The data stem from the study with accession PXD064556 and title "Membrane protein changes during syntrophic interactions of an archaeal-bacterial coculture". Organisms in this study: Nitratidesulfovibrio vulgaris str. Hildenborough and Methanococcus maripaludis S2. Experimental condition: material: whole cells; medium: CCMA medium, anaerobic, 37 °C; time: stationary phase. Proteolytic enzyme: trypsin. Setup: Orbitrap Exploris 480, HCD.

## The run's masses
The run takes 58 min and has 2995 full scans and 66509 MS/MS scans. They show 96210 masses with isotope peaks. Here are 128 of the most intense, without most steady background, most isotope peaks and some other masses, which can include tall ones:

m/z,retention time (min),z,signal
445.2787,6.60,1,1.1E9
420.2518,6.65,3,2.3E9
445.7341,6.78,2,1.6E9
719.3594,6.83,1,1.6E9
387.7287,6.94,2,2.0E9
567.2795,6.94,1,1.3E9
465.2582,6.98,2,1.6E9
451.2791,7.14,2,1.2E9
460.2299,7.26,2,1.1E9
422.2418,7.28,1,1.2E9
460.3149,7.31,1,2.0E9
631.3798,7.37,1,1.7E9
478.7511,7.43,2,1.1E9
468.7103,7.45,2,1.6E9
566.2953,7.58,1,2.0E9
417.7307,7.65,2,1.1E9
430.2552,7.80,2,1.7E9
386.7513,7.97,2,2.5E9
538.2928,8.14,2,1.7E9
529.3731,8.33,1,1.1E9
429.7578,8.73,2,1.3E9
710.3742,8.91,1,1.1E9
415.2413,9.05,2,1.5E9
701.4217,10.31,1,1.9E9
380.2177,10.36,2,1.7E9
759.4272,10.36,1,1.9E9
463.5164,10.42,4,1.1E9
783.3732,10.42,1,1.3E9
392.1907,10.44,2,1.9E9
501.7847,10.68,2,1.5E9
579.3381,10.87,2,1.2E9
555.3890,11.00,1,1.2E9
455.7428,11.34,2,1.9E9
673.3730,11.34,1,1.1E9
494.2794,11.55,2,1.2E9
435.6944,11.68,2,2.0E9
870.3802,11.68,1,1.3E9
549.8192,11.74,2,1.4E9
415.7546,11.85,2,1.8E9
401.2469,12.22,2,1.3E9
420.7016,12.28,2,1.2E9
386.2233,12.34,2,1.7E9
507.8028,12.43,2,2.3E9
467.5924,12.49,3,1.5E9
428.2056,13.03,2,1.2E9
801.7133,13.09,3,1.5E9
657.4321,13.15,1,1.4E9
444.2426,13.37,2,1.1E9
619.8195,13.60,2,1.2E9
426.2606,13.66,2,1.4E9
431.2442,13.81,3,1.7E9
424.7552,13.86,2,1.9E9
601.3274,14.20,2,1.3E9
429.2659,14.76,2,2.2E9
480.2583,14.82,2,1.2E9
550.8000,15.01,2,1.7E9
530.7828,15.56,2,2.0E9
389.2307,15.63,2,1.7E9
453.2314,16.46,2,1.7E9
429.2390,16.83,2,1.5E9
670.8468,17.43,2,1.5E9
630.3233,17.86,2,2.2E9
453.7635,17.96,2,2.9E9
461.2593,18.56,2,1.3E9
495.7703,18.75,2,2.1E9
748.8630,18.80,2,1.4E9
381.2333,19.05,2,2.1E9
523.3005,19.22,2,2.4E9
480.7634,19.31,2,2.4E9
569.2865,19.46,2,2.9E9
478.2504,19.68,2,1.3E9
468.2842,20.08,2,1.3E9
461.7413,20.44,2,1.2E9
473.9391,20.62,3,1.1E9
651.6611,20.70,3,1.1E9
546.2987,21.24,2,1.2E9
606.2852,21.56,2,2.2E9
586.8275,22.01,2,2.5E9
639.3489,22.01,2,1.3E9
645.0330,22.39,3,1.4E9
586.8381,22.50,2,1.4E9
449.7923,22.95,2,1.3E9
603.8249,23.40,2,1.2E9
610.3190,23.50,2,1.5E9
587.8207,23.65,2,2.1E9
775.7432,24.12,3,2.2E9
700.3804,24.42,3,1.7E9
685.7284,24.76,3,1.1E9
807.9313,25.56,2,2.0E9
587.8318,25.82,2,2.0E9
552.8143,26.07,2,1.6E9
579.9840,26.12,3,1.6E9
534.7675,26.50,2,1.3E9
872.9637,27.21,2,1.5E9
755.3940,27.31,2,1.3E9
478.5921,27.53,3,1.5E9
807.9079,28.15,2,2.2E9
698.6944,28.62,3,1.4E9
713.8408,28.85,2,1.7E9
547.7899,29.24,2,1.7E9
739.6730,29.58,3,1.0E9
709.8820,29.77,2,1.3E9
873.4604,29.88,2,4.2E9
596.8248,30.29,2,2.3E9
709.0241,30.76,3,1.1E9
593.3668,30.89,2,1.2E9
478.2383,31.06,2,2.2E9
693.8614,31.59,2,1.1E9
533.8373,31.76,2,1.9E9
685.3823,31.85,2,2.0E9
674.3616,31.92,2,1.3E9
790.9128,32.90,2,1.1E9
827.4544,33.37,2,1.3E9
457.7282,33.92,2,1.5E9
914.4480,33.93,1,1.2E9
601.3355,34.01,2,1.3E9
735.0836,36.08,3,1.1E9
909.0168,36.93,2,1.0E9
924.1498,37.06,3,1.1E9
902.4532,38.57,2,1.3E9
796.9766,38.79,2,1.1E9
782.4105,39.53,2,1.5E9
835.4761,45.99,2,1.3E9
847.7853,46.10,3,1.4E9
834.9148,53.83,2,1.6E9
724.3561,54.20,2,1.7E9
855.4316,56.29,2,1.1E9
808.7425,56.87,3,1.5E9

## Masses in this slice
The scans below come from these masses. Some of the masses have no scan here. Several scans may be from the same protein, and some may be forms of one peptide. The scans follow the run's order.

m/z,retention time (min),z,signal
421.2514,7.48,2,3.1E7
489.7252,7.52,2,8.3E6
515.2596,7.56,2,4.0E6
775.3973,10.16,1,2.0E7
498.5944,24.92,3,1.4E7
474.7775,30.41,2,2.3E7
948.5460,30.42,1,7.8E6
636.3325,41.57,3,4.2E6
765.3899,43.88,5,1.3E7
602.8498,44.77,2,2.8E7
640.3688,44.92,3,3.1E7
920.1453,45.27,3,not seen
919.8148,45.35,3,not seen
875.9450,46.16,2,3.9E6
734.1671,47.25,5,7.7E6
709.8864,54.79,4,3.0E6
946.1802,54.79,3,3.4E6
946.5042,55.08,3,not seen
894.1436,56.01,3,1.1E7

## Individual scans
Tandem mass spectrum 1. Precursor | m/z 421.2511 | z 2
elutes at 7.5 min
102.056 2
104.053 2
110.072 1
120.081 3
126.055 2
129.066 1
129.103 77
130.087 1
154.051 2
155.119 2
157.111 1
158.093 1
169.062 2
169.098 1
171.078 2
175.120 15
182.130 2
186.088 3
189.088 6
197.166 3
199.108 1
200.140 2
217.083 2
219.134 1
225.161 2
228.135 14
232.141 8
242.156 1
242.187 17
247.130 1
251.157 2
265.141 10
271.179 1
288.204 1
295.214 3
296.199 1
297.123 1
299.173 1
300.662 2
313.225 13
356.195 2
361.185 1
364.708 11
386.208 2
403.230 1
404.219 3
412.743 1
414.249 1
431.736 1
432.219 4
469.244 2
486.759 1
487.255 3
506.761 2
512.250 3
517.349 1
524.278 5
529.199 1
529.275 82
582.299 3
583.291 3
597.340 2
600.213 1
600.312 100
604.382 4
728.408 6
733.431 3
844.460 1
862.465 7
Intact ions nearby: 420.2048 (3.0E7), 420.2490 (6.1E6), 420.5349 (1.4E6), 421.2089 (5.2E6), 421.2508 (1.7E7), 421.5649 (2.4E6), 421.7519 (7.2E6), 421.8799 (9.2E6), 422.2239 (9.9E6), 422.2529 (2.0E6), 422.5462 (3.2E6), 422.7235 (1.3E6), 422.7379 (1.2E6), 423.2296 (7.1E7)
Peptide candidates: {"LKAPAEGR": "99%"}
Source protein: Glutamate--tRNA ligase (gltX, Q728Q1, Nitratidesulfovibrio vulgaris)
Assignments: [(102.06, "E immonium"), (157.11, "y(1)-H2O"), (158.09, "y(1)-NH3"), (169.10, "internal-AP"), (175.12, "y(1)"), (200.14, "internal-KA"), (225.16, "b(2)-NH3"), (232.14, "y(2)"), (242.19, "b(2)"), (265.14, "y(5)++"), (295.21, "b(3)-H2O"), (296.20, "b(3)-NH3"), (300.66, "y(6)++"), (313.23, "b(3)"), (356.20, "y(7)-NH3++"), (361.19, "y(3)"), (364.71, "y(7)++"), (432.22, "y(4)"), (512.25, "y(5)-NH3"), (529.28, "y(5)"), (582.30, "y(6)-H2O"), (583.29, "y(6)-NH3"), (600.31, "y(6)"), (728.41, "y(7)")]

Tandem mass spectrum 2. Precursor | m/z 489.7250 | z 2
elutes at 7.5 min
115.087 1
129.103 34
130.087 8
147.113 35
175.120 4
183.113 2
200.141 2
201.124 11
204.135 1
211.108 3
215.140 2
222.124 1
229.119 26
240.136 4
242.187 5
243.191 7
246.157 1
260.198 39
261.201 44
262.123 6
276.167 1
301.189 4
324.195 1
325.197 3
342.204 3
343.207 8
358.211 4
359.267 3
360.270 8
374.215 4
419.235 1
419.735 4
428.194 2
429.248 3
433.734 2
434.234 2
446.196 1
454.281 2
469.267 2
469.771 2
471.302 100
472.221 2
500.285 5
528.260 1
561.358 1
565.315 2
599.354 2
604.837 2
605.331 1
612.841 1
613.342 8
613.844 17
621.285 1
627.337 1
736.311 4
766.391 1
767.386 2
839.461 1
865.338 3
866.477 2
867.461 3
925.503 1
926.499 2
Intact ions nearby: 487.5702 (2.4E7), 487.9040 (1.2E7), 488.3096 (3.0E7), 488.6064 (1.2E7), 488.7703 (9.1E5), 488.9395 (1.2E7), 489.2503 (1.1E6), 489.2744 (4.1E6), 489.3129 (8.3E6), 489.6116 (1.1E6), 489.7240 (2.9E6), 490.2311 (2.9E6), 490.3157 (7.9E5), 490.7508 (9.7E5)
Peptide candidates: {"IEDTDTER": "90%"}
Source protein: Glutamate--tRNA ligase (gltX, Q728Q1, Nitratidesulfovibrio vulgaris)
Assignments: [(175.12, "y(1)"), (215.14, "a(2)"), (621.29, "y(5)"), (736.31, "y(6)"), (865.34, "y(7)")]

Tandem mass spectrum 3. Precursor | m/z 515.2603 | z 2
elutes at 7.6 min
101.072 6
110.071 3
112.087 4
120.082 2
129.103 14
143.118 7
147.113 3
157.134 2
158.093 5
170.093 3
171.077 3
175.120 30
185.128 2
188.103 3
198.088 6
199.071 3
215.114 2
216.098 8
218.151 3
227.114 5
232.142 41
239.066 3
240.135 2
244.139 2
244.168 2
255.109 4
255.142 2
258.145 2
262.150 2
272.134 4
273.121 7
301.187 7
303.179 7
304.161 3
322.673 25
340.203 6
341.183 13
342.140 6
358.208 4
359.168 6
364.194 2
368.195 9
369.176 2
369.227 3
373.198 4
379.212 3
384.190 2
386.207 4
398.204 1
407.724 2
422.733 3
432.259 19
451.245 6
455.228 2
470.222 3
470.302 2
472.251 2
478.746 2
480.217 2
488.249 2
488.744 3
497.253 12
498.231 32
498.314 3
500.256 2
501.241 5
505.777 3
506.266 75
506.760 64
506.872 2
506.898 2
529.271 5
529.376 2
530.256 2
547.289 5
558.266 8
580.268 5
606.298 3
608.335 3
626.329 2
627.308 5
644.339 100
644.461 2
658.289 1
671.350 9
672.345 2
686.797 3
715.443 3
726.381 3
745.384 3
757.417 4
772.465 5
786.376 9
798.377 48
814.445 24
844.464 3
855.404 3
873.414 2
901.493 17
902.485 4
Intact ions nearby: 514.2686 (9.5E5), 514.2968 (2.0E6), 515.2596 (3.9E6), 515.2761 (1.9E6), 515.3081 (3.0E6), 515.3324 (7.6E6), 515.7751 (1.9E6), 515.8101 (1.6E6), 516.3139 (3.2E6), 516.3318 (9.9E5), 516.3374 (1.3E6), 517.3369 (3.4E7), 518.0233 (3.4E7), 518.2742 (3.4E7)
Peptide candidates: {"SRDLGPGDGR": "99%"}
Source protein: Glutamate--tRNA ligase (gltX, Q728Q1, Nitratidesulfovibrio vulgaris)
Assignments: [(112.09, "R-NH3 immonium"), (158.09, "y(1)-NH3"), (175.12, "y(1)"), (215.11, "y(2)-NH3"), (227.11, "b(2)-NH3"), (232.14, "y(2)"), (244.14, "b(2)"), (342.14, "b(3)-NH3"), (359.17, "b(3)"), (455.23, "b(4)-NH3"), (472.25, "b(4)"), (501.24, "y(5)"), (529.27, "b(5)"), (558.27, "y(6)"), (626.33, "b(6)"), (671.35, "y(7)"), (786.38, "y(8)"), (798.38, "b(8)"), (855.40, "b(9)")]

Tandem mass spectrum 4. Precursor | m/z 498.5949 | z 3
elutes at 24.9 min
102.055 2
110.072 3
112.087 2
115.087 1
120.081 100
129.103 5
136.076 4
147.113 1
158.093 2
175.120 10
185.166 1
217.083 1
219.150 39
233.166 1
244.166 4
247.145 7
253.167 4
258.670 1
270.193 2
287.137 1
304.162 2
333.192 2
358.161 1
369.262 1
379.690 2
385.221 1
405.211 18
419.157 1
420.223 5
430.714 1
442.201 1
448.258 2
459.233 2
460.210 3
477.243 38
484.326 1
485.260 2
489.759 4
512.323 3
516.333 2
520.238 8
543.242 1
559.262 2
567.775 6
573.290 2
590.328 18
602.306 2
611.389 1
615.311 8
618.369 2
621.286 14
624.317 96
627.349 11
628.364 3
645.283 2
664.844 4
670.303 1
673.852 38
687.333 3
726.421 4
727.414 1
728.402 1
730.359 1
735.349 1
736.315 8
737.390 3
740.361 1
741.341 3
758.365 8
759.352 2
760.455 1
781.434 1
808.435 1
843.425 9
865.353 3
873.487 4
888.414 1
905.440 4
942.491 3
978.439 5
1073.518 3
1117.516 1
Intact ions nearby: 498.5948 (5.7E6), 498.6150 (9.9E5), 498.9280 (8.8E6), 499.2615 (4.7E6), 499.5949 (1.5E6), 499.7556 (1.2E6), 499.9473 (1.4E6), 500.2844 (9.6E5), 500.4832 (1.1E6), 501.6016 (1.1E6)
Against scan 2, this peptide measures about 515.33 Da heavier. Shared peaks include that scan's y(1), y(5), y(6) and y(7).
Peptide candidates: {"FVLRIEDTDTER": "99%"}
Source protein: Glutamate--tRNA ligase (gltX, Q728Q1, Nitratidesulfovibrio vulgaris)
Assignments: [(102.06, "E immonium"), (112.09, "R-NH3 immonium"), (120.08, "F immonium"), (158.09, "y(1)-NH3"), (175.12, "y(1)"), (217.08, "internal-DT"), (219.15, "a(2)"), (247.15, "b(2)"), (258.67, "b(4)++"), (270.19, "internal-LR"), (287.14, "y(2)-NH3"), (304.16, "y(2)"), (358.16, "internal-IED"), (369.26, "internal-VLR"), (405.21, "y(3)"), (512.32, "internal-LRIE"), (516.33, "b(4)"), (520.24, "y(4)"), (559.26, "y(9)-NH3++"), (567.78, "y(9)++"), (615.31, "y(10)-H2O++"), (621.29, "y(5)"), (624.32, "y(10)++"), (664.84, "y(11)-H2O++"), (673.85, "y(11)++"), (736.32, "y(6)"), (865.35, "y(7)"), (873.49, "b(7)"), (978.44, "y(8)"), (1117.52, "y(9)-NH3")]

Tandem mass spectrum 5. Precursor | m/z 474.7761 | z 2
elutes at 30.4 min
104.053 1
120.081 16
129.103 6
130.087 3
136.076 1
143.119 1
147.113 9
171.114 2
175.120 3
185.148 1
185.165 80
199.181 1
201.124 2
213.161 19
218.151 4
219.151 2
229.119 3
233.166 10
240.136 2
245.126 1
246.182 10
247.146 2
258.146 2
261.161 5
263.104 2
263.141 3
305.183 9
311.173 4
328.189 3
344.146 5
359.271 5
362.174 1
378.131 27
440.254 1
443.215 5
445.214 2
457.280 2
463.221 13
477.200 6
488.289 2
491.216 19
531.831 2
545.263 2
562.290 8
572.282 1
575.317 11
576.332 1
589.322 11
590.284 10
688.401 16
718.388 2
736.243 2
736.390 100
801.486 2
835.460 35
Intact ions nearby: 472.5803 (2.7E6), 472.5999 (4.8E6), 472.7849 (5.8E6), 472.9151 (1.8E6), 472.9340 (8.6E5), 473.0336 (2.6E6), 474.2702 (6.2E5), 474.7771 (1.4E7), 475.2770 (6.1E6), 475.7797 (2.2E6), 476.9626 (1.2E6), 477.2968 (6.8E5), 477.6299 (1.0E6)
Peptide candidates: {"IVFDDLVK": "99%"}
Source protein: Glutamate--tRNA ligase (gltX, Q728Q1, Nitratidesulfovibrio vulgaris)
Assignments: [(120.08, "F immonium"), (129.10, "y(1)-H2O"), (130.09, "y(1)-NH3"), (147.11, "y(1)"), (185.17, "a(2)"), (201.12, "internal-DL-CO"), (213.16, "b(2)"), (219.15, "internal-VF-CO"), (229.12, "internal-DL"), (246.18, "y(2)"), (247.15, "internal-VF"), (263.10, "internal-FD"), (328.19, "internal-DLV"), (344.15, "internal-DDL"), (359.27, "y(3)"), (362.17, "internal-VFD"), (378.13, "internal-FDD"), (443.22, "internal-DDLV"), (477.20, "internal-VFDD"), (491.22, "internal-FDDL"), (562.29, "a(5)"), (589.32, "y(5)"), (590.28, "b(5)"), (736.39, "y(6)"), (835.46, "y(7)")]

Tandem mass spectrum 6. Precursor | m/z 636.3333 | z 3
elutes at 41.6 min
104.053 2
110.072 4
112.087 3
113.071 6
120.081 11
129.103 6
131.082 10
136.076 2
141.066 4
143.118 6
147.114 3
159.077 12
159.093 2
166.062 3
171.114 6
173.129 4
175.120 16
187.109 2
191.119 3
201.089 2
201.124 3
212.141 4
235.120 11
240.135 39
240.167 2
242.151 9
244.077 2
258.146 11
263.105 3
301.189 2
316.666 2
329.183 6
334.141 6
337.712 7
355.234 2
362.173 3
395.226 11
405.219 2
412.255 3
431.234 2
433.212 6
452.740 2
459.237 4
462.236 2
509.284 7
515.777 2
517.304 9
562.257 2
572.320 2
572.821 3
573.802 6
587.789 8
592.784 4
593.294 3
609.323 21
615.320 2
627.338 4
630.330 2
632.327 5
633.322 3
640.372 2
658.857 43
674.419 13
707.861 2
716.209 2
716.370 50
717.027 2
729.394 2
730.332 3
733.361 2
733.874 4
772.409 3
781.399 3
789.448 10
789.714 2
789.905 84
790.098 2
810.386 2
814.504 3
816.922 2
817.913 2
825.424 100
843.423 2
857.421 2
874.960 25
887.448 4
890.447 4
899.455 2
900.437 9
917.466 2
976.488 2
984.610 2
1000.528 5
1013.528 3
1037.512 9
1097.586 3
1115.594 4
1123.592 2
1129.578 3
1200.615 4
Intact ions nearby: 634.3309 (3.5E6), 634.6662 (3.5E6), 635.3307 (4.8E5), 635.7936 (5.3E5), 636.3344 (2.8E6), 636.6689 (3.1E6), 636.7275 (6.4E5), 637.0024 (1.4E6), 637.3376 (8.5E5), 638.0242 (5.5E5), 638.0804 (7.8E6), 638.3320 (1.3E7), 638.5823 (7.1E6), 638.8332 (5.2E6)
Peptide candidates: {"GTVAFDVAELDDMVLRR": "99%"}
Source protein: Glutamate--tRNA ligase (gltX, Q728Q1, Nitratidesulfovibrio vulgaris)
Assignments: [(104.05, "M immonium"), (112.09, "R-NH3 immonium"), (120.08, "F immonium"), (131.08, "a(2)"), (141.07, "b(2)-H2O"), (143.12, "internal-VA-CO"), (159.08, "b(2)"), (171.11, "internal-VA"), (173.13, "internal-TV-CO"), (175.12, "y(1)"), (201.09, "internal-AE"), (201.12, "internal-TV"), (240.14, "b(3)-H2O"), (258.15, "b(3)"), (263.11, "internal-FD"), (301.19, "a(4)"), (329.18, "b(4)"), (334.14, "internal-AFD"), (337.71, "y(5)++"), (362.17, "internal-FDV"), (395.23, "y(6)++"), (433.21, "internal-VAFD"), (452.74, "y(7)++"), (509.28, "y(8)++"), (573.80, "y(9)++"), (609.32, "y(10)++"), (630.33, "p-H2O+++"), (658.86, "y(11)++"), (674.42, "y(5)"), (707.86, "y(12)-NH3++"), (716.37, "y(12)++"), (781.40, "y(13)-NH3++"), (789.45, "y(6)"), (789.91, "y(13)++"), (825.42, "y(14)++"), (874.96, "y(15)++"), (887.45, "y(7)-NH3"), (1000.53, "y(8)-NH3"), (1129.58, "y(9)-NH3"), (1200.62, "y(10)-NH3")]

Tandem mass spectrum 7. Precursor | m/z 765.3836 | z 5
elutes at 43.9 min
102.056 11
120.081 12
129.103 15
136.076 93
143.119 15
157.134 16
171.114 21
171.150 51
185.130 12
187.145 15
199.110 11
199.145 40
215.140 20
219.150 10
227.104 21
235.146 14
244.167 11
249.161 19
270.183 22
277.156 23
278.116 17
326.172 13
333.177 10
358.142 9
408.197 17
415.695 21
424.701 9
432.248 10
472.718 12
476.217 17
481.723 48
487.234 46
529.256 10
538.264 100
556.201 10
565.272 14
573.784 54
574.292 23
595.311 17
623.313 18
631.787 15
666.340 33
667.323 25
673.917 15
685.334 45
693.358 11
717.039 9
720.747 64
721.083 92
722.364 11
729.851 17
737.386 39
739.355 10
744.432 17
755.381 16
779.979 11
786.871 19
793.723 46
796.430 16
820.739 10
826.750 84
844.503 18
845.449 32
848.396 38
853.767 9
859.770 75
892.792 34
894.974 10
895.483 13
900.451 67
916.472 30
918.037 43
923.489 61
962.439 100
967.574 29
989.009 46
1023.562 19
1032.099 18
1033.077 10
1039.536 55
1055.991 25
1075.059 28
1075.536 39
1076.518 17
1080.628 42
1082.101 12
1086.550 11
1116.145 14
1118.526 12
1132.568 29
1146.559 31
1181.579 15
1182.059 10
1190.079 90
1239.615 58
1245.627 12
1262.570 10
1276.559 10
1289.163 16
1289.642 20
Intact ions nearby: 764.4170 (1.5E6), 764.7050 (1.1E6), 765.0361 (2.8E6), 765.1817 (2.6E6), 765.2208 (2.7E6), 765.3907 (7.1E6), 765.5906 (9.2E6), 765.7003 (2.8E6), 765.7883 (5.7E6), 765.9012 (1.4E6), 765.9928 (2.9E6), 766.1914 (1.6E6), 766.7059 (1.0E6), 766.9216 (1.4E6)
Peptide candidates: {"RSDGAPTYNLAVVVDDATMGVTHVLRGDDHLSNTPK picked at isotope +1": "99%"}
Source protein: Glutamate--tRNA ligase (gltX, Q728Q1, Nitratidesulfovibrio vulgaris)
Assignments: [(129.10, "y(1)-H2O"), (136.08, "Y immonium"), (143.12, "internal-AV-CO"), (157.13, "internal-LA-CO"), (171.11, "internal-AV"), (171.15, "internal-VV-CO"), (185.13, "internal-LA"), (199.11, "internal-PT"), (199.15, "internal-VV"), (244.17, "y(2)"), (270.18, "internal-AVV"), (278.12, "internal-YN"), (415.70, "b(8)-H2O++"), (424.70, "b(8)++"), (472.72, "b(9)-H2O++"), (476.22, "internal-PTYN"), (481.72, "b(9)++"), (487.23, "b(5)"), (538.26, "b(10)++"), (565.27, "b(11)-NH3++"), (573.78, "b(11)++"), (623.31, "b(12)++"), (667.32, "b(7)-H2O"), (685.33, "b(7)"), (693.36, "y(19)+++"), (717.04, "y(20)+++"), (755.38, "y(21)+++"), (793.72, "y(22)+++"), (796.43, "y(7)"), (826.75, "y(23)+++"), (845.45, "y(15)++"), (848.40, "b(8)"), (859.77, "y(24)+++"), (892.79, "y(25)+++"), (894.97, "y(16)++"), (895.48, "y(16)++ 13C"), (916.47, "y(26)+++"), (923.49, "y(17)++"), (962.44, "b(9)"), (989.01, "y(18)++"), (1039.54, "y(19)++"), (1075.06, "y(20)++"), (1075.54, "b(10)"), (1132.57, "y(21)++"), (1146.56, "b(11)"), (1181.58, "y(22)-NH3++"), (1190.08, "y(22)++"), (1239.62, "y(11)"), (1245.63, "b(12)"), (1289.16, "y(24)++")]

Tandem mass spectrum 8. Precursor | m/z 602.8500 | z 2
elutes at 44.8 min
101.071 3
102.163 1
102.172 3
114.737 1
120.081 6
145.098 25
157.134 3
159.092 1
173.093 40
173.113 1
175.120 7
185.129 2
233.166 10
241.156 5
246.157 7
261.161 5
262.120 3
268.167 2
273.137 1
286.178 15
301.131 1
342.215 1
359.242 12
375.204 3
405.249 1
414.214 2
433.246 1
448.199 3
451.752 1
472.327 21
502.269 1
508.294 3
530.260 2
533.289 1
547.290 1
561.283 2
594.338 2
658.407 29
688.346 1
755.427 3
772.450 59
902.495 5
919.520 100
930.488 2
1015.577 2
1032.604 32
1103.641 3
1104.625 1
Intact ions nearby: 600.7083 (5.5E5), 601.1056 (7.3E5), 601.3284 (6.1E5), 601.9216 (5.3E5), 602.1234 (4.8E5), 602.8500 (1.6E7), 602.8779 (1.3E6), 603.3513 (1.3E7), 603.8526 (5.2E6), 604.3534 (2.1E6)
Peptide candidates: {"TAIFNWLLAR": "99%"}
Source protein: Glutamate--tRNA ligase (gltX, Q728Q1, Nitratidesulfovibrio vulgaris)
Assignments: [(120.08, "F immonium"), (145.10, "a(2)"), (157.13, "internal-AI-CO"), (159.09, "W immonium"), (173.09, "b(2)"), (175.12, "y(1)"), (185.13, "internal-AI"), (233.17, "internal-IF-CO"), (246.16, "y(2)"), (261.16, "internal-IF"), (262.12, "internal-FN"), (268.17, "b(3)-H2O"), (273.14, "internal-NW-CO"), (286.18, "b(3)"), (301.13, "internal-NW"), (342.22, "y(3)-NH3"), (359.24, "y(3)"), (375.20, "internal-IFN"), (405.25, "a(4)"), (414.21, "internal-NWL"), (433.25, "b(4)"), (448.20, "internal-FNW"), (451.75, "y(7)-NH3++"), (472.33, "y(4)"), (508.29, "y(8)-NH3++"), (530.26, "b(5)-NH3"), (547.29, "b(5)"), (561.28, "internal-IFNW"), (594.34, "p-NH3++"), (658.41, "y(5)"), (755.43, "y(6)-NH3"), (772.45, "y(6)"), (902.50, "y(7)-NH3"), (919.52, "y(7)"), (1015.58, "y(8)-NH3"), (1032.60, "y(8)"), (1103.64, "y(9)")]

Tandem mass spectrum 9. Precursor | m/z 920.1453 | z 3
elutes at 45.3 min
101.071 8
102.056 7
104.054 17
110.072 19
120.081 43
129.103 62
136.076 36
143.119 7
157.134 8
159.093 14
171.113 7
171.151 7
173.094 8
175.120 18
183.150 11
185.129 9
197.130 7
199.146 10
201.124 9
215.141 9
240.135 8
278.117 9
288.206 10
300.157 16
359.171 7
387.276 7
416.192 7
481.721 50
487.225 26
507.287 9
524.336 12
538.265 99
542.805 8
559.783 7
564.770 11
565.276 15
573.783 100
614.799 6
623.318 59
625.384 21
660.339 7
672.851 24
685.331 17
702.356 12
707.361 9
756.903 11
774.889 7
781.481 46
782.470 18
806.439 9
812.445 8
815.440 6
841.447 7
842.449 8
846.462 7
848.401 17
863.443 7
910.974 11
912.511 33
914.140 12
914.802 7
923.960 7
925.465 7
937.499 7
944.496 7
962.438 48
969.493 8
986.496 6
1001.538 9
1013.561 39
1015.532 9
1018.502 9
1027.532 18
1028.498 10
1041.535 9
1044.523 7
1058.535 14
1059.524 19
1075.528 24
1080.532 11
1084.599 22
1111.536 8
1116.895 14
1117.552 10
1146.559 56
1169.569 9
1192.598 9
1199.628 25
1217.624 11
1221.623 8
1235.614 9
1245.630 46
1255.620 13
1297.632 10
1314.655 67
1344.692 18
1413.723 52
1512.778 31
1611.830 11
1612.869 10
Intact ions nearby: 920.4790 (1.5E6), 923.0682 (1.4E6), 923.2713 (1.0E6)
Peptide candidates: {"RSDGAPTYNLAVVVDDATMGVTHVLR picked at isotope +1": "99%"}
Source protein: Glutamate--tRNA ligase (gltX, Q728Q1, Nitratidesulfovibrio vulgaris)
Assignments: [(104.05, "M immonium"), (110.07, "H immonium"), (136.08, "Y immonium"), (143.12, "internal-AV-CO"), (157.13, "internal-LA-CO"), (171.11, "internal-AV"), (171.15, "internal-VV-CO"), (173.09, "internal-AT"), (175.12, "y(1)"), (185.13, "internal-LA"), (199.15, "internal-VV"), (201.12, "internal-VT"), (278.12, "internal-YN"), (288.21, "y(2)"), (359.17, "b(3)"), (387.28, "y(3)"), (416.19, "b(4)"), (481.72, "b(9)++"), (487.23, "b(5)"), (507.29, "y(9)++"), (524.34, "y(4)"), (538.27, "b(10)++"), (542.81, "y(10)++"), (564.77, "b(11)-H2O++"), (565.28, "b(11)-NH3++"), (573.78, "b(11)++"), (614.80, "b(12)-NH3++"), (623.32, "b(12)++"), (625.38, "y(5)"), (660.34, "internal-PTYNLA"), (672.85, "b(13)++"), (685.33, "b(7)"), (707.36, "y(13)++"), (756.90, "y(14)++"), (781.48, "y(7)"), (806.44, "y(15)++"), (848.40, "b(8)"), (912.51, "y(8)"), (914.14, "p-NH3+++"), (962.44, "b(9)"), (1013.56, "y(9)"), (1075.53, "b(10)"), (1084.60, "y(10)"), (1117.55, "b(22)++"), (1146.56, "b(11)"), (1199.63, "y(11)"), (1235.61, "b(24)++"), (1245.63, "b(12)"), (1297.63, "y(12)-NH3"), (1314.66, "y(12)"), (1344.69, "b(13)"), (1413.72, "y(13)"), (1512.78, "y(14)")]

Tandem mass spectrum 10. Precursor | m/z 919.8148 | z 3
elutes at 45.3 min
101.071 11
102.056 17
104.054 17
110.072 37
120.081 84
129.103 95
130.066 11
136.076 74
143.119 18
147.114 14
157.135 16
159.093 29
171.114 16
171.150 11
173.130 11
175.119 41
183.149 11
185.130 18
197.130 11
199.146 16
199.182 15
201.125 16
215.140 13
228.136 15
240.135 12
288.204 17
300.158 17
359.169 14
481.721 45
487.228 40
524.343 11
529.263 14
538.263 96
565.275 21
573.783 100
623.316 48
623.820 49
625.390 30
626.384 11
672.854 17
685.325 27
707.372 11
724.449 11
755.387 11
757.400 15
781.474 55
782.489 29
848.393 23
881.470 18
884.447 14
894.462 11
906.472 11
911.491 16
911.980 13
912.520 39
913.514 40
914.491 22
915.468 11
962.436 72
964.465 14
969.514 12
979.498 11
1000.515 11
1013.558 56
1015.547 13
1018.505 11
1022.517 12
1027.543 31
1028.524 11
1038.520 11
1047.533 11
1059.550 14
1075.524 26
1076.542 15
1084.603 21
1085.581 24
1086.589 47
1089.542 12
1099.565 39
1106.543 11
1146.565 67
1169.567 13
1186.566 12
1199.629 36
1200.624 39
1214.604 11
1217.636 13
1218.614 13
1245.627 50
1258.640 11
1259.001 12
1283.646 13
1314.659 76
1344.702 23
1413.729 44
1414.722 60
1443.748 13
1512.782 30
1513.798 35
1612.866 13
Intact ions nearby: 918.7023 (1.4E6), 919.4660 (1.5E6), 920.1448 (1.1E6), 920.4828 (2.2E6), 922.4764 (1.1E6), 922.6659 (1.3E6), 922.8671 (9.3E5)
Peptide candidates: {"RSDGAPTYNLAVVVDDATMGVTHVLR": "99%"}
Source protein: Glutamate--tRNA ligase (gltX, Q728Q1, Nitratidesulfovibrio vulgaris)
Assignments: [(104.05, "M immonium"), (110.07, "H immonium"), (136.08, "Y immonium"), (143.12, "internal-AV-CO"), (157.14, "internal-LA-CO"), (171.11, "internal-AV"), (171.15, "internal-VV-CO"), (173.13, "internal-VT-CO"), (175.12, "y(1)"), (185.13, "internal-LA"), (199.15, "internal-VV"), (201.13, "internal-VT"), (228.14, "internal-NL"), (288.20, "y(2)"), (359.17, "b(3)"), (481.72, "b(9)++"), (487.23, "b(5)"), (529.26, "b(10)-H2O++"), (538.26, "b(10)++"), (565.28, "b(11)-NH3++"), (573.78, "b(11)++"), (623.32, "b(12)++"), (623.82, "b(12)++ 13C"), (625.39, "y(5)"), (672.85, "b(13)++"), (685.33, "b(7)"), (707.37, "y(13)++"), (724.45, "y(6)"), (781.47, "y(7)"), (848.39, "b(8)"), (912.52, "y(8)"), (962.44, "b(9)"), (1013.56, "y(9)"), (1028.52, "y(19)-NH3++"), (1047.53, "a(10)"), (1075.52, "b(10)"), (1084.60, "y(10)"), (1146.57, "b(11)"), (1199.63, "y(11)"), (1200.62, "y(11) 13C"), (1217.64, "a(12)"), (1245.63, "b(12)"), (1283.65, "b(25)-NH3++"), (1314.66, "y(12)"), (1344.70, "b(13)"), (1413.73, "y(13)"), (1414.72, "y(13) 13C"), (1443.75, "b(14)"), (1512.78, "y(14)"), (1513.80, "y(14) 13C")]

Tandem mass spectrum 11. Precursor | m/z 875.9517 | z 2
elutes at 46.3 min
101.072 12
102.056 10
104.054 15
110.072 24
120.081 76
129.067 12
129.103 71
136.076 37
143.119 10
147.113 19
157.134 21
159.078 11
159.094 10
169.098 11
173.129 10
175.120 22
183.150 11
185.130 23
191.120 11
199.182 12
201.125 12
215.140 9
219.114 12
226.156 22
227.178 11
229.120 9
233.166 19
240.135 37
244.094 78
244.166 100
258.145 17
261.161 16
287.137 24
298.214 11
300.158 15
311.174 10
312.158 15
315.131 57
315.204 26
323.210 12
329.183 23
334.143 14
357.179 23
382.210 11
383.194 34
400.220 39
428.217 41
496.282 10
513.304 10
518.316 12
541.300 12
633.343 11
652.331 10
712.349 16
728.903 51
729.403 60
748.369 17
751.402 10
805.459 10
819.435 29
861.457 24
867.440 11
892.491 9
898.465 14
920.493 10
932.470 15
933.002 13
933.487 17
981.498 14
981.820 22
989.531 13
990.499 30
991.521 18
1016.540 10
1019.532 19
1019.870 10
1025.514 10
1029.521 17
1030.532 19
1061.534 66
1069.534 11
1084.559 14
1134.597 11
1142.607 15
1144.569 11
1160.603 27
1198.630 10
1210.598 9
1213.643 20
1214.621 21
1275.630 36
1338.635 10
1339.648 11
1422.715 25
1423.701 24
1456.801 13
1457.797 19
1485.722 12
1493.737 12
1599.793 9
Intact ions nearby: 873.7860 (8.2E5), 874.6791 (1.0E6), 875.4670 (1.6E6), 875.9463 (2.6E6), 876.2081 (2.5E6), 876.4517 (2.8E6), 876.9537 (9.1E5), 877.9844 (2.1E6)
Against scan 6, this peptide measures about 156.09 Da lighter. Recurring here: scan 6's b(2), b(3), b(4) and y(1). Shifted by that mass: that scan's y(6) to 633.34 (y(5) here).
Peptide candidates: {"GTVAFDVAELDDMVLR": "90%"}
Source protein: Glutamate--tRNA ligase (gltX, Q728Q1, Nitratidesulfovibrio vulgaris)
Assignments: [(102.06, "E immonium"), (104.05, "M immonium"), (120.08, "F immonium"), (159.08, "b(2)"), (175.12, "y(1)"), (240.14, "b(3)-H2O"), (258.15, "b(3)"), (300.16, "internal-VAE"), (311.17, "b(4)-H2O"), (329.18, "b(4)"), (334.14, "internal-AFD"), (518.32, "y(4)"), (633.34, "y(5)"), (748.37, "y(6)"), (861.46, "y(7)"), (990.50, "y(8)"), (1061.53, "y(9)"), (1142.61, "y(10)-H2O"), (1160.60, "y(10)"), (1275.63, "y(11)"), (1422.72, "y(12)"), (1493.74, "y(13)")]

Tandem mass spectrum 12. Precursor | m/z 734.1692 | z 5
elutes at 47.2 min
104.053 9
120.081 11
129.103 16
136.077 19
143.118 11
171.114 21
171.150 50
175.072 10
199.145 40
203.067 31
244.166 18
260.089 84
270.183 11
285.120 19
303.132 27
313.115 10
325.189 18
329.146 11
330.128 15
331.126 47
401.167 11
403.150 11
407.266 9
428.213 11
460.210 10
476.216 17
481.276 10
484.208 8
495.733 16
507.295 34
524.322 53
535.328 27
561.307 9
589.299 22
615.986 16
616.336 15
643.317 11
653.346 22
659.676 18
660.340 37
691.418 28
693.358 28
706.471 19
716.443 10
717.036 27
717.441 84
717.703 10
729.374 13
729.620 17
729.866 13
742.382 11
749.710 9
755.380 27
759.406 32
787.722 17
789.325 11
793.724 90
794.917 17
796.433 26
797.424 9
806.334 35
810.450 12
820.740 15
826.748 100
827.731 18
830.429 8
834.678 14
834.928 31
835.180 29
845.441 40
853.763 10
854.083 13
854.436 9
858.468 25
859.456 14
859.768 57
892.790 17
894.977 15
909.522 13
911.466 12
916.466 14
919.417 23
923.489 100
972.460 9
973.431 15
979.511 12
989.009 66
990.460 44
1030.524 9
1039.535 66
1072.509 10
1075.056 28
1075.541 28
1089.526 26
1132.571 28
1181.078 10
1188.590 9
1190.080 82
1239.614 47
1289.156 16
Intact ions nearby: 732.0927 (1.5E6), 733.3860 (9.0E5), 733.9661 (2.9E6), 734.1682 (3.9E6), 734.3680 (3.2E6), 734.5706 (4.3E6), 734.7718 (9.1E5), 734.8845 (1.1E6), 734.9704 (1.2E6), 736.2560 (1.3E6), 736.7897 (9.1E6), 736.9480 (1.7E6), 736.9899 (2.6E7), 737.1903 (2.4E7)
Peptide candidates: {"SDGAPTYNLAVVVDDATMGVTHVLRGDDHLSNTPK picked at isotope +1": "99%"}
Source protein: Glutamate--tRNA ligase (gltX, Q728Q1, Nitratidesulfovibrio vulgaris)
Assignments: [(104.05, "M immonium"), (129.10, "y(1)-H2O"), (136.08, "Y immonium"), (143.12, "internal-AV-CO"), (171.11, "internal-AV"), (171.15, "internal-VV-CO"), (175.07, "a(2)"), (199.15, "internal-VV"), (203.07, "b(2)"), (244.17, "y(2)"), (260.09, "b(3)"), (270.18, "internal-AVV"), (303.13, "a(4)"), (313.12, "b(4)-H2O"), (331.13, "b(4)"), (401.17, "internal-VDDA"), (403.15, "internal-DDAT"), (476.22, "internal-PTYN"), (589.30, "internal-PTYNL"), (615.99, "y(17)+++"), (659.68, "y(18)+++"), (660.34, "internal-PTYNLA"), (693.36, "y(19)+++"), (717.04, "y(20)+++"), (755.38, "y(21)+++"), (793.72, "y(22)+++"), (794.92, "y(14)++"), (796.43, "y(7)"), (806.33, "b(8)"), (826.75, "y(23)+++"), (845.44, "y(15)++"), (859.77, "y(24)+++"), (892.79, "y(25)+++"), (894.98, "y(16)++"), (911.47, "y(8)"), (916.47, "y(26)+++"), (919.42, "b(9)"), (923.49, "y(17)++"), (973.43, "b(10)-NH3"), (989.01, "y(18)++"), (990.46, "b(10)"), (1030.52, "y(19)-H2O++"), (1039.54, "y(19)++"), (1072.51, "b(11)-NH3"), (1075.06, "y(20)++"), (1089.53, "b(11)"), (1132.57, "y(21)++"), (1181.08, "y(22)-H2O++"), (1188.59, "b(12)"), (1190.08, "y(22)++"), (1239.61, "y(11)"), (1289.16, "y(24)++")]

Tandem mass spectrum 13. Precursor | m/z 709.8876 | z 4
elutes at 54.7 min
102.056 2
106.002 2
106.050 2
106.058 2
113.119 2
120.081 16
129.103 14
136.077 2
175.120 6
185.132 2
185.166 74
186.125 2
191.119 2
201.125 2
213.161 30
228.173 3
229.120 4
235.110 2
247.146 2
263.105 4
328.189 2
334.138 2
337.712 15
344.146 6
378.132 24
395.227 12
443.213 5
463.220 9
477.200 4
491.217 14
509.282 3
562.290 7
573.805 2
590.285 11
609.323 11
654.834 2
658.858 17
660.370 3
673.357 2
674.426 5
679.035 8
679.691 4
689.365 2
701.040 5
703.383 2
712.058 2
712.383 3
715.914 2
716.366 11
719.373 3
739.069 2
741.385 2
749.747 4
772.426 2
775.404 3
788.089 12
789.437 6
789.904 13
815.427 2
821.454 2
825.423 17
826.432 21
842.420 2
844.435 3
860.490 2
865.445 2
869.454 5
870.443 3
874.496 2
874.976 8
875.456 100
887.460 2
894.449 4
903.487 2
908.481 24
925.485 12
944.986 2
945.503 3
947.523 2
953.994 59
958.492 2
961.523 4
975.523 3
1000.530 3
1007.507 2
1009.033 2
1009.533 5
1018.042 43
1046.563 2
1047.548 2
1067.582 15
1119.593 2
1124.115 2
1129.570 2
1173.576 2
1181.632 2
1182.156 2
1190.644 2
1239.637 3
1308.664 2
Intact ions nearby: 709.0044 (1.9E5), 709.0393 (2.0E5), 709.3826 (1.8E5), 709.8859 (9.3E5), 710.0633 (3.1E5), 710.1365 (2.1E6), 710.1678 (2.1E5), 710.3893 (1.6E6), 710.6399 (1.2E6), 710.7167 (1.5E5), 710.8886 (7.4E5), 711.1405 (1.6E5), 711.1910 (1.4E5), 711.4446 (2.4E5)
Relative to scan 6, the neutral mass is about 929.54 Da heavier. The peaks in common include scan 6's y(6)++, y(8)++, y(9)++, y(10)++, y(11)++, y(12)++, y(13)++ and y(14)++.
Peptide candidates: {"IVFDDLVKGTVAFDVAELDDMVLRR": "90%"}
Source protein: Glutamate--tRNA ligase (gltX, Q728Q1, Nitratidesulfovibrio vulgaris)
Assignments: [(102.06, "E immonium"), (120.08, "F immonium"), (175.12, "y(1)"), (185.17, "a(2)"), (186.13, "internal-KG"), (201.13, "internal-TV"), (213.16, "b(2)"), (228.17, "internal-VK"), (229.12, "internal-DL"), (235.11, "internal-FD-CO"), (247.15, "internal-VF"), (263.11, "internal-FD"), (328.19, "internal-DLV"), (337.71, "y(5)++"), (344.15, "internal-DDL"), (378.13, "internal-FDD"), (395.23, "y(6)++"), (443.21, "internal-DDLV"), (477.20, "internal-VFDD"), (491.22, "internal-FDDL"), (509.28, "y(8)++"), (562.29, "a(5)"), (573.81, "y(9)++"), (590.29, "b(5)"), (609.32, "y(10)++"), (658.86, "y(11)++"), (679.04, "y(18)+++"), (712.06, "y(19)+++"), (716.37, "y(12)++"), (749.75, "y(20)+++"), (772.43, "y(6)-NH3"), (788.09, "y(21)+++"), (789.44, "y(6)"), (789.90, "y(13)++"), (825.42, "y(14)++"), (826.43, "y(22)+++"), (875.46, "y(23)+++"), (908.48, "y(24)+++"), (925.49, "y(16)++"), (944.99, "y(17)-H2O++"), (953.99, "y(17)++"), (1000.53, "y(8)-NH3"), (1009.03, "y(18)-H2O++"), (1009.53, "y(18)-NH3++"), (1018.04, "y(18)++"), (1067.58, "y(19)++"), (1124.12, "y(20)++"), (1129.57, "y(9)-NH3"), (1181.63, "y(21)++")]

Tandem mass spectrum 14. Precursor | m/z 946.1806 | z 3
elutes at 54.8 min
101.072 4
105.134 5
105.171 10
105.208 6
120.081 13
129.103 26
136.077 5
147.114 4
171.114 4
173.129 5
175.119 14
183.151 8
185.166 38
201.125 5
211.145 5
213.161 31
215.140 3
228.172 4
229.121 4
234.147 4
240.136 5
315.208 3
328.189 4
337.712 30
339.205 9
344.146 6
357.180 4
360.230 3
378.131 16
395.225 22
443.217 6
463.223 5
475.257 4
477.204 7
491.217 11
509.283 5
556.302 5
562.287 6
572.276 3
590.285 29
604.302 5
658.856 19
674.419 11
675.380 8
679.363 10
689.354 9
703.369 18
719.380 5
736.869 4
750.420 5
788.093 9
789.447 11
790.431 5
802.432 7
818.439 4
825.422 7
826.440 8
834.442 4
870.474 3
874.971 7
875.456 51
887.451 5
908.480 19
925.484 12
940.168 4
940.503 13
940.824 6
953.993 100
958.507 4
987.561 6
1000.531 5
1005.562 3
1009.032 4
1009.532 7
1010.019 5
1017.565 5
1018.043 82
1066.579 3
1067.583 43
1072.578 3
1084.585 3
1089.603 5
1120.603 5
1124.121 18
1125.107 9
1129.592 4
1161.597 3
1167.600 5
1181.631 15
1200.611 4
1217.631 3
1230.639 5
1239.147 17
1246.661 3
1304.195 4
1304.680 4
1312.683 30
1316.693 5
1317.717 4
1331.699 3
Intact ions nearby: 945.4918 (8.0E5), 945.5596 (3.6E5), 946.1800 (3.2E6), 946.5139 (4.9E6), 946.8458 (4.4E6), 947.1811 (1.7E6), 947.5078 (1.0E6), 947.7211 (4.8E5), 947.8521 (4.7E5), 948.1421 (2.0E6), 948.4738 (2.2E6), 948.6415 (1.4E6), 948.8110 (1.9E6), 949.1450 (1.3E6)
The same neutral mass as scan 13, in a different charge state and at about the same time. The peaks in common include scan 13's y(16)++, y(17)++, y(18)++, y(19)++, y(20)++, y(21)++, y(23)+++ and y(24)+++.
Peptide candidates: {"IVFDDLVKGTVAFDVAELDDMVLRR": "90%"}
Source protein: Glutamate--tRNA ligase (gltX, Q728Q1, Nitratidesulfovibrio vulgaris)
Assignments: [(120.08, "F immonium"), (171.11, "internal-VA"), (173.13, "internal-TV-CO"), (175.12, "y(1)"), (185.17, "a(2)"), (201.13, "internal-TV"), (213.16, "b(2)"), (228.17, "internal-VK"), (229.12, "internal-DL"), (328.19, "internal-DLV"), (337.71, "y(5)++"), (344.15, "internal-DDL"), (360.23, "b(3)"), (378.13, "internal-FDD"), (395.23, "y(6)++"), (443.22, "internal-DDLV"), (475.26, "b(4)"), (477.20, "internal-VFDD"), (491.22, "internal-FDDL"), (509.28, "y(8)++"), (562.29, "a(5)"), (572.28, "b(5)-H2O"), (590.29, "b(5)"), (658.86, "y(11)++"), (674.42, "y(5)"), (703.37, "b(6)"), (789.45, "y(6)"), (802.43, "b(7)"), (825.42, "y(14)++"), (874.97, "y(15)++"), (875.46, "y(23)+++"), (887.45, "y(7)-NH3"), (908.48, "y(24)+++"), (925.48, "y(16)++"), (940.17, "p-H2O+++"), (940.50, "p-NH3+++"), (953.99, "y(17)++"), (958.51, "b(18)-NH3++"), (987.56, "b(9)"), (1000.53, "y(8)-NH3"), (1009.03, "y(18)-H2O++"), (1009.53, "y(18)-NH3++"), (1017.57, "y(8)"), (1018.04, "y(18)++"), (1067.58, "y(19)++"), (1124.12, "y(20)++"), (1181.63, "y(21)++"), (1200.61, "y(10)-NH3"), (1217.63, "y(10)"), (1230.64, "y(22)-NH3++"), (1239.15, "y(22)++"), (1312.68, "y(23)++"), (1316.69, "y(11)"), (1331.70, "b(24)++")]

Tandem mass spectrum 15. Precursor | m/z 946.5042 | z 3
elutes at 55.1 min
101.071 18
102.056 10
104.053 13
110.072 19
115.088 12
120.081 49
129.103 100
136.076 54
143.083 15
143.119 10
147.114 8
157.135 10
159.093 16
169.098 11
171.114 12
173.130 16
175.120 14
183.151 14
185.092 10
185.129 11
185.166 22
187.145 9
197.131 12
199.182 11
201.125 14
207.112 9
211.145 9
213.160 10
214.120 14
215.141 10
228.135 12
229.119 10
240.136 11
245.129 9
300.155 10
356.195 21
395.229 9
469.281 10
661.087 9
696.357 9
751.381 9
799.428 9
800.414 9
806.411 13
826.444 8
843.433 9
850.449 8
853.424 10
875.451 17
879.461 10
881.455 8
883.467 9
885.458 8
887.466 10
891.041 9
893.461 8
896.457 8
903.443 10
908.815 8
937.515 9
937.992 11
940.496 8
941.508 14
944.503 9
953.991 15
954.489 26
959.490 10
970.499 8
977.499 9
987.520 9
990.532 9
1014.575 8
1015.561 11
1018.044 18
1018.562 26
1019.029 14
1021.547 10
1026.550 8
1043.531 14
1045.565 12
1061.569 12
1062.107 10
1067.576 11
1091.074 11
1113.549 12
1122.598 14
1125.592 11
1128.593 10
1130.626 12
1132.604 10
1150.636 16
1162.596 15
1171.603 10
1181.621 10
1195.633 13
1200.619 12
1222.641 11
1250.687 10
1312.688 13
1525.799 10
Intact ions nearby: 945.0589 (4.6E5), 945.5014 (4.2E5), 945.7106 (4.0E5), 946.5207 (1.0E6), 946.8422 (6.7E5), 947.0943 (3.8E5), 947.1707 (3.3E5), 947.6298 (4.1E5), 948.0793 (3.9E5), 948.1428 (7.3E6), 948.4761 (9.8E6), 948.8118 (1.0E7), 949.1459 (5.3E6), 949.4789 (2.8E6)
Peptide candidates: {"IVFDDLVKGTVAFDVAELDDMVLRR picked at isotope +1": "90%"}
Source protein: Glutamate--tRNA ligase (gltX, Q728Q1, Nitratidesulfovibrio vulgaris)
Assignments: [(102.06, "E immonium"), (104.05, "M immonium"), (120.08, "F immonium"), (175.12, "y(1)"), (185.17, "a(2)"), (213.16, "b(2)"), (395.23, "y(6)++"), (875.45, "y(23)+++"), (940.50, "p-NH3+++"), (953.99, "y(17)++"), (954.49, "y(17)++ 13C"), (1018.04, "y(18)++"), (1067.58, "y(19)++"), (1128.59, "y(9)-H2O"), (1181.62, "y(21)++"), (1200.62, "y(10)-NH3"), (1312.69, "y(23)++")]

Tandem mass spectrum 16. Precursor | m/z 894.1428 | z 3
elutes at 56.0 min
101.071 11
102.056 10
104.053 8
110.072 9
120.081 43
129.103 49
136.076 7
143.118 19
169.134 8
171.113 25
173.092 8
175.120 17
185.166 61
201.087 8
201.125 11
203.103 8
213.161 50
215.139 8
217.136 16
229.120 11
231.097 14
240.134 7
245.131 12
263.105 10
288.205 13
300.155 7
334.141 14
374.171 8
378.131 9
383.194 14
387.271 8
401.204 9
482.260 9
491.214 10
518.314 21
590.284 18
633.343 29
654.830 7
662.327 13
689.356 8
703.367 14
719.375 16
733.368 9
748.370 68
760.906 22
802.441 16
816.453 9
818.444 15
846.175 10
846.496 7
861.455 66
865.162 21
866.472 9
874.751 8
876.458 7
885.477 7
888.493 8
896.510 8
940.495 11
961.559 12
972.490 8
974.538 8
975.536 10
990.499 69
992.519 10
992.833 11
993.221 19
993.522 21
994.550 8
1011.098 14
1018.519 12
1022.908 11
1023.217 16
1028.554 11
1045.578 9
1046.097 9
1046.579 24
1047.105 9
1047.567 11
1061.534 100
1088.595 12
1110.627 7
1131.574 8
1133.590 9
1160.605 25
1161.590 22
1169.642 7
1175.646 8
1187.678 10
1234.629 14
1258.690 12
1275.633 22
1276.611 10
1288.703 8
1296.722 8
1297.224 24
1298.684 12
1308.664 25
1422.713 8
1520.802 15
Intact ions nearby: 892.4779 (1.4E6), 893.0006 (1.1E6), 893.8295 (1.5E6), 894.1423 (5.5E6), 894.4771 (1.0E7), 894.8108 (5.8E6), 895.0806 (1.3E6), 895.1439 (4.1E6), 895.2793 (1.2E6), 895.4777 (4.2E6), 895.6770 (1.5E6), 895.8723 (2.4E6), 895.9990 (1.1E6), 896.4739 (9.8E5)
Against scan 14, the neutral mass is about 156.11 Da lighter. Shared peaks include that scan's b(2), b(5), b(6), b(7) and y(1). Moved by the same mass: scan 14's y(5) to 518.31 (y(4) here), y(6) to 633.34 (y(5) here), y(8) to 861.46 (y(7) here), y(10) to 1061.53 (y(9) here), y(11) to 1160.61 (y(10) here).
Peptide candidates: {"IVFDDLVKGTVAFDVAELDDMVLR": "99%"}
Source protein: Glutamate--tRNA ligase (gltX, Q728Q1, Nitratidesulfovibrio vulgaris)
Assignments: [(102.06, "E immonium"), (104.05, "M immonium"), (120.08, "F immonium"), (143.12, "internal-VA-CO"), (171.11, "internal-VA"), (173.09, "internal-AE-CO"), (175.12, "y(1)"), (185.17, "a(2)"), (201.09, "internal-AE"), (201.13, "internal-TV"), (213.16, "b(2)"), (229.12, "internal-DL"), (263.11, "internal-FD"), (288.21, "y(2)"), (300.16, "internal-VAE"), (334.14, "internal-AFD"), (378.13, "internal-FDD"), (387.27, "y(3)"), (491.21, "internal-FDDL"), (518.31, "y(4)"), (590.28, "b(5)"), (633.34, "y(5)"), (703.37, "b(6)"), (748.37, "y(6)"), (760.91, "b(14)++"), (802.44, "b(7)"), (861.46, "y(7)"), (972.49, "y(8)-H2O"), (990.50, "y(8)"), (1061.53, "y(9)"), (1088.60, "b(10)"), (1160.61, "y(10)"), (1187.68, "b(11)"), (1234.63, "y(22)++"), (1275.63, "y(11)"), (1422.71, "y(12)"), (1520.80, "b(14)")]

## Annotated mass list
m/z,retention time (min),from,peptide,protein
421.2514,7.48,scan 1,LKAPAEGR,gltX
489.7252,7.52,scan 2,IEDTDTER,gltX
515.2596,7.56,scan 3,SRDLGPGDGR,gltX
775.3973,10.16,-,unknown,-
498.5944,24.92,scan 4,FVLRIEDTDTER,gltX
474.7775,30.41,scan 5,IVFDDLVK,gltX
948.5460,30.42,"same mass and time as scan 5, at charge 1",IVFDDLVK,gltX
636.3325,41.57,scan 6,GTVAFDVAELDDMVLRR,gltX
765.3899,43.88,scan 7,RSDGAPTYNLAVVVDDATMGVTHVLRGDDHLSNTPK picked at isotope +1,gltX
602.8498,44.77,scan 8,TAIFNWLLAR,gltX
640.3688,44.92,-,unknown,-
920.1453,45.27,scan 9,RSDGAPTYNLAVVVDDATMGVTHVLR picked at isotope +1,gltX
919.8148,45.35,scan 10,RSDGAPTYNLAVVVDDATMGVTHVLR,gltX
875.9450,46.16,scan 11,GTVAFDVAELDDMVLR,gltX
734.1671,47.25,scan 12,SDGAPTYNLAVVVDDATMGVTHVLRGDDHLSNTPK picked at isotope +1,gltX
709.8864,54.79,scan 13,IVFDDLVKGTVAFDVAELDDMVLRR,gltX
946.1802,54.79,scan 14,IVFDDLVKGTVAFDVAELDDMVLRR,gltX
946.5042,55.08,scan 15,IVFDDLVKGTVAFDVAELDDMVLRR picked at isotope +1,gltX
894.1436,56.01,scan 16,IVFDDLVKGTVAFDVAELDDMVLR,gltX

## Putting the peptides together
- Scans 1, 2, 3, 4, 5, 6, 7, 8, 9, 10, 11, 12, 13, 14, 15 and 16: 13 peptides of Glutamate--tRNA ligase (gltX, Q728Q1, Nitratidesulfovibrio vulgaris). These scans cover residues 23-32, 38-49, 128-137 and 141-208 of its 463 residues.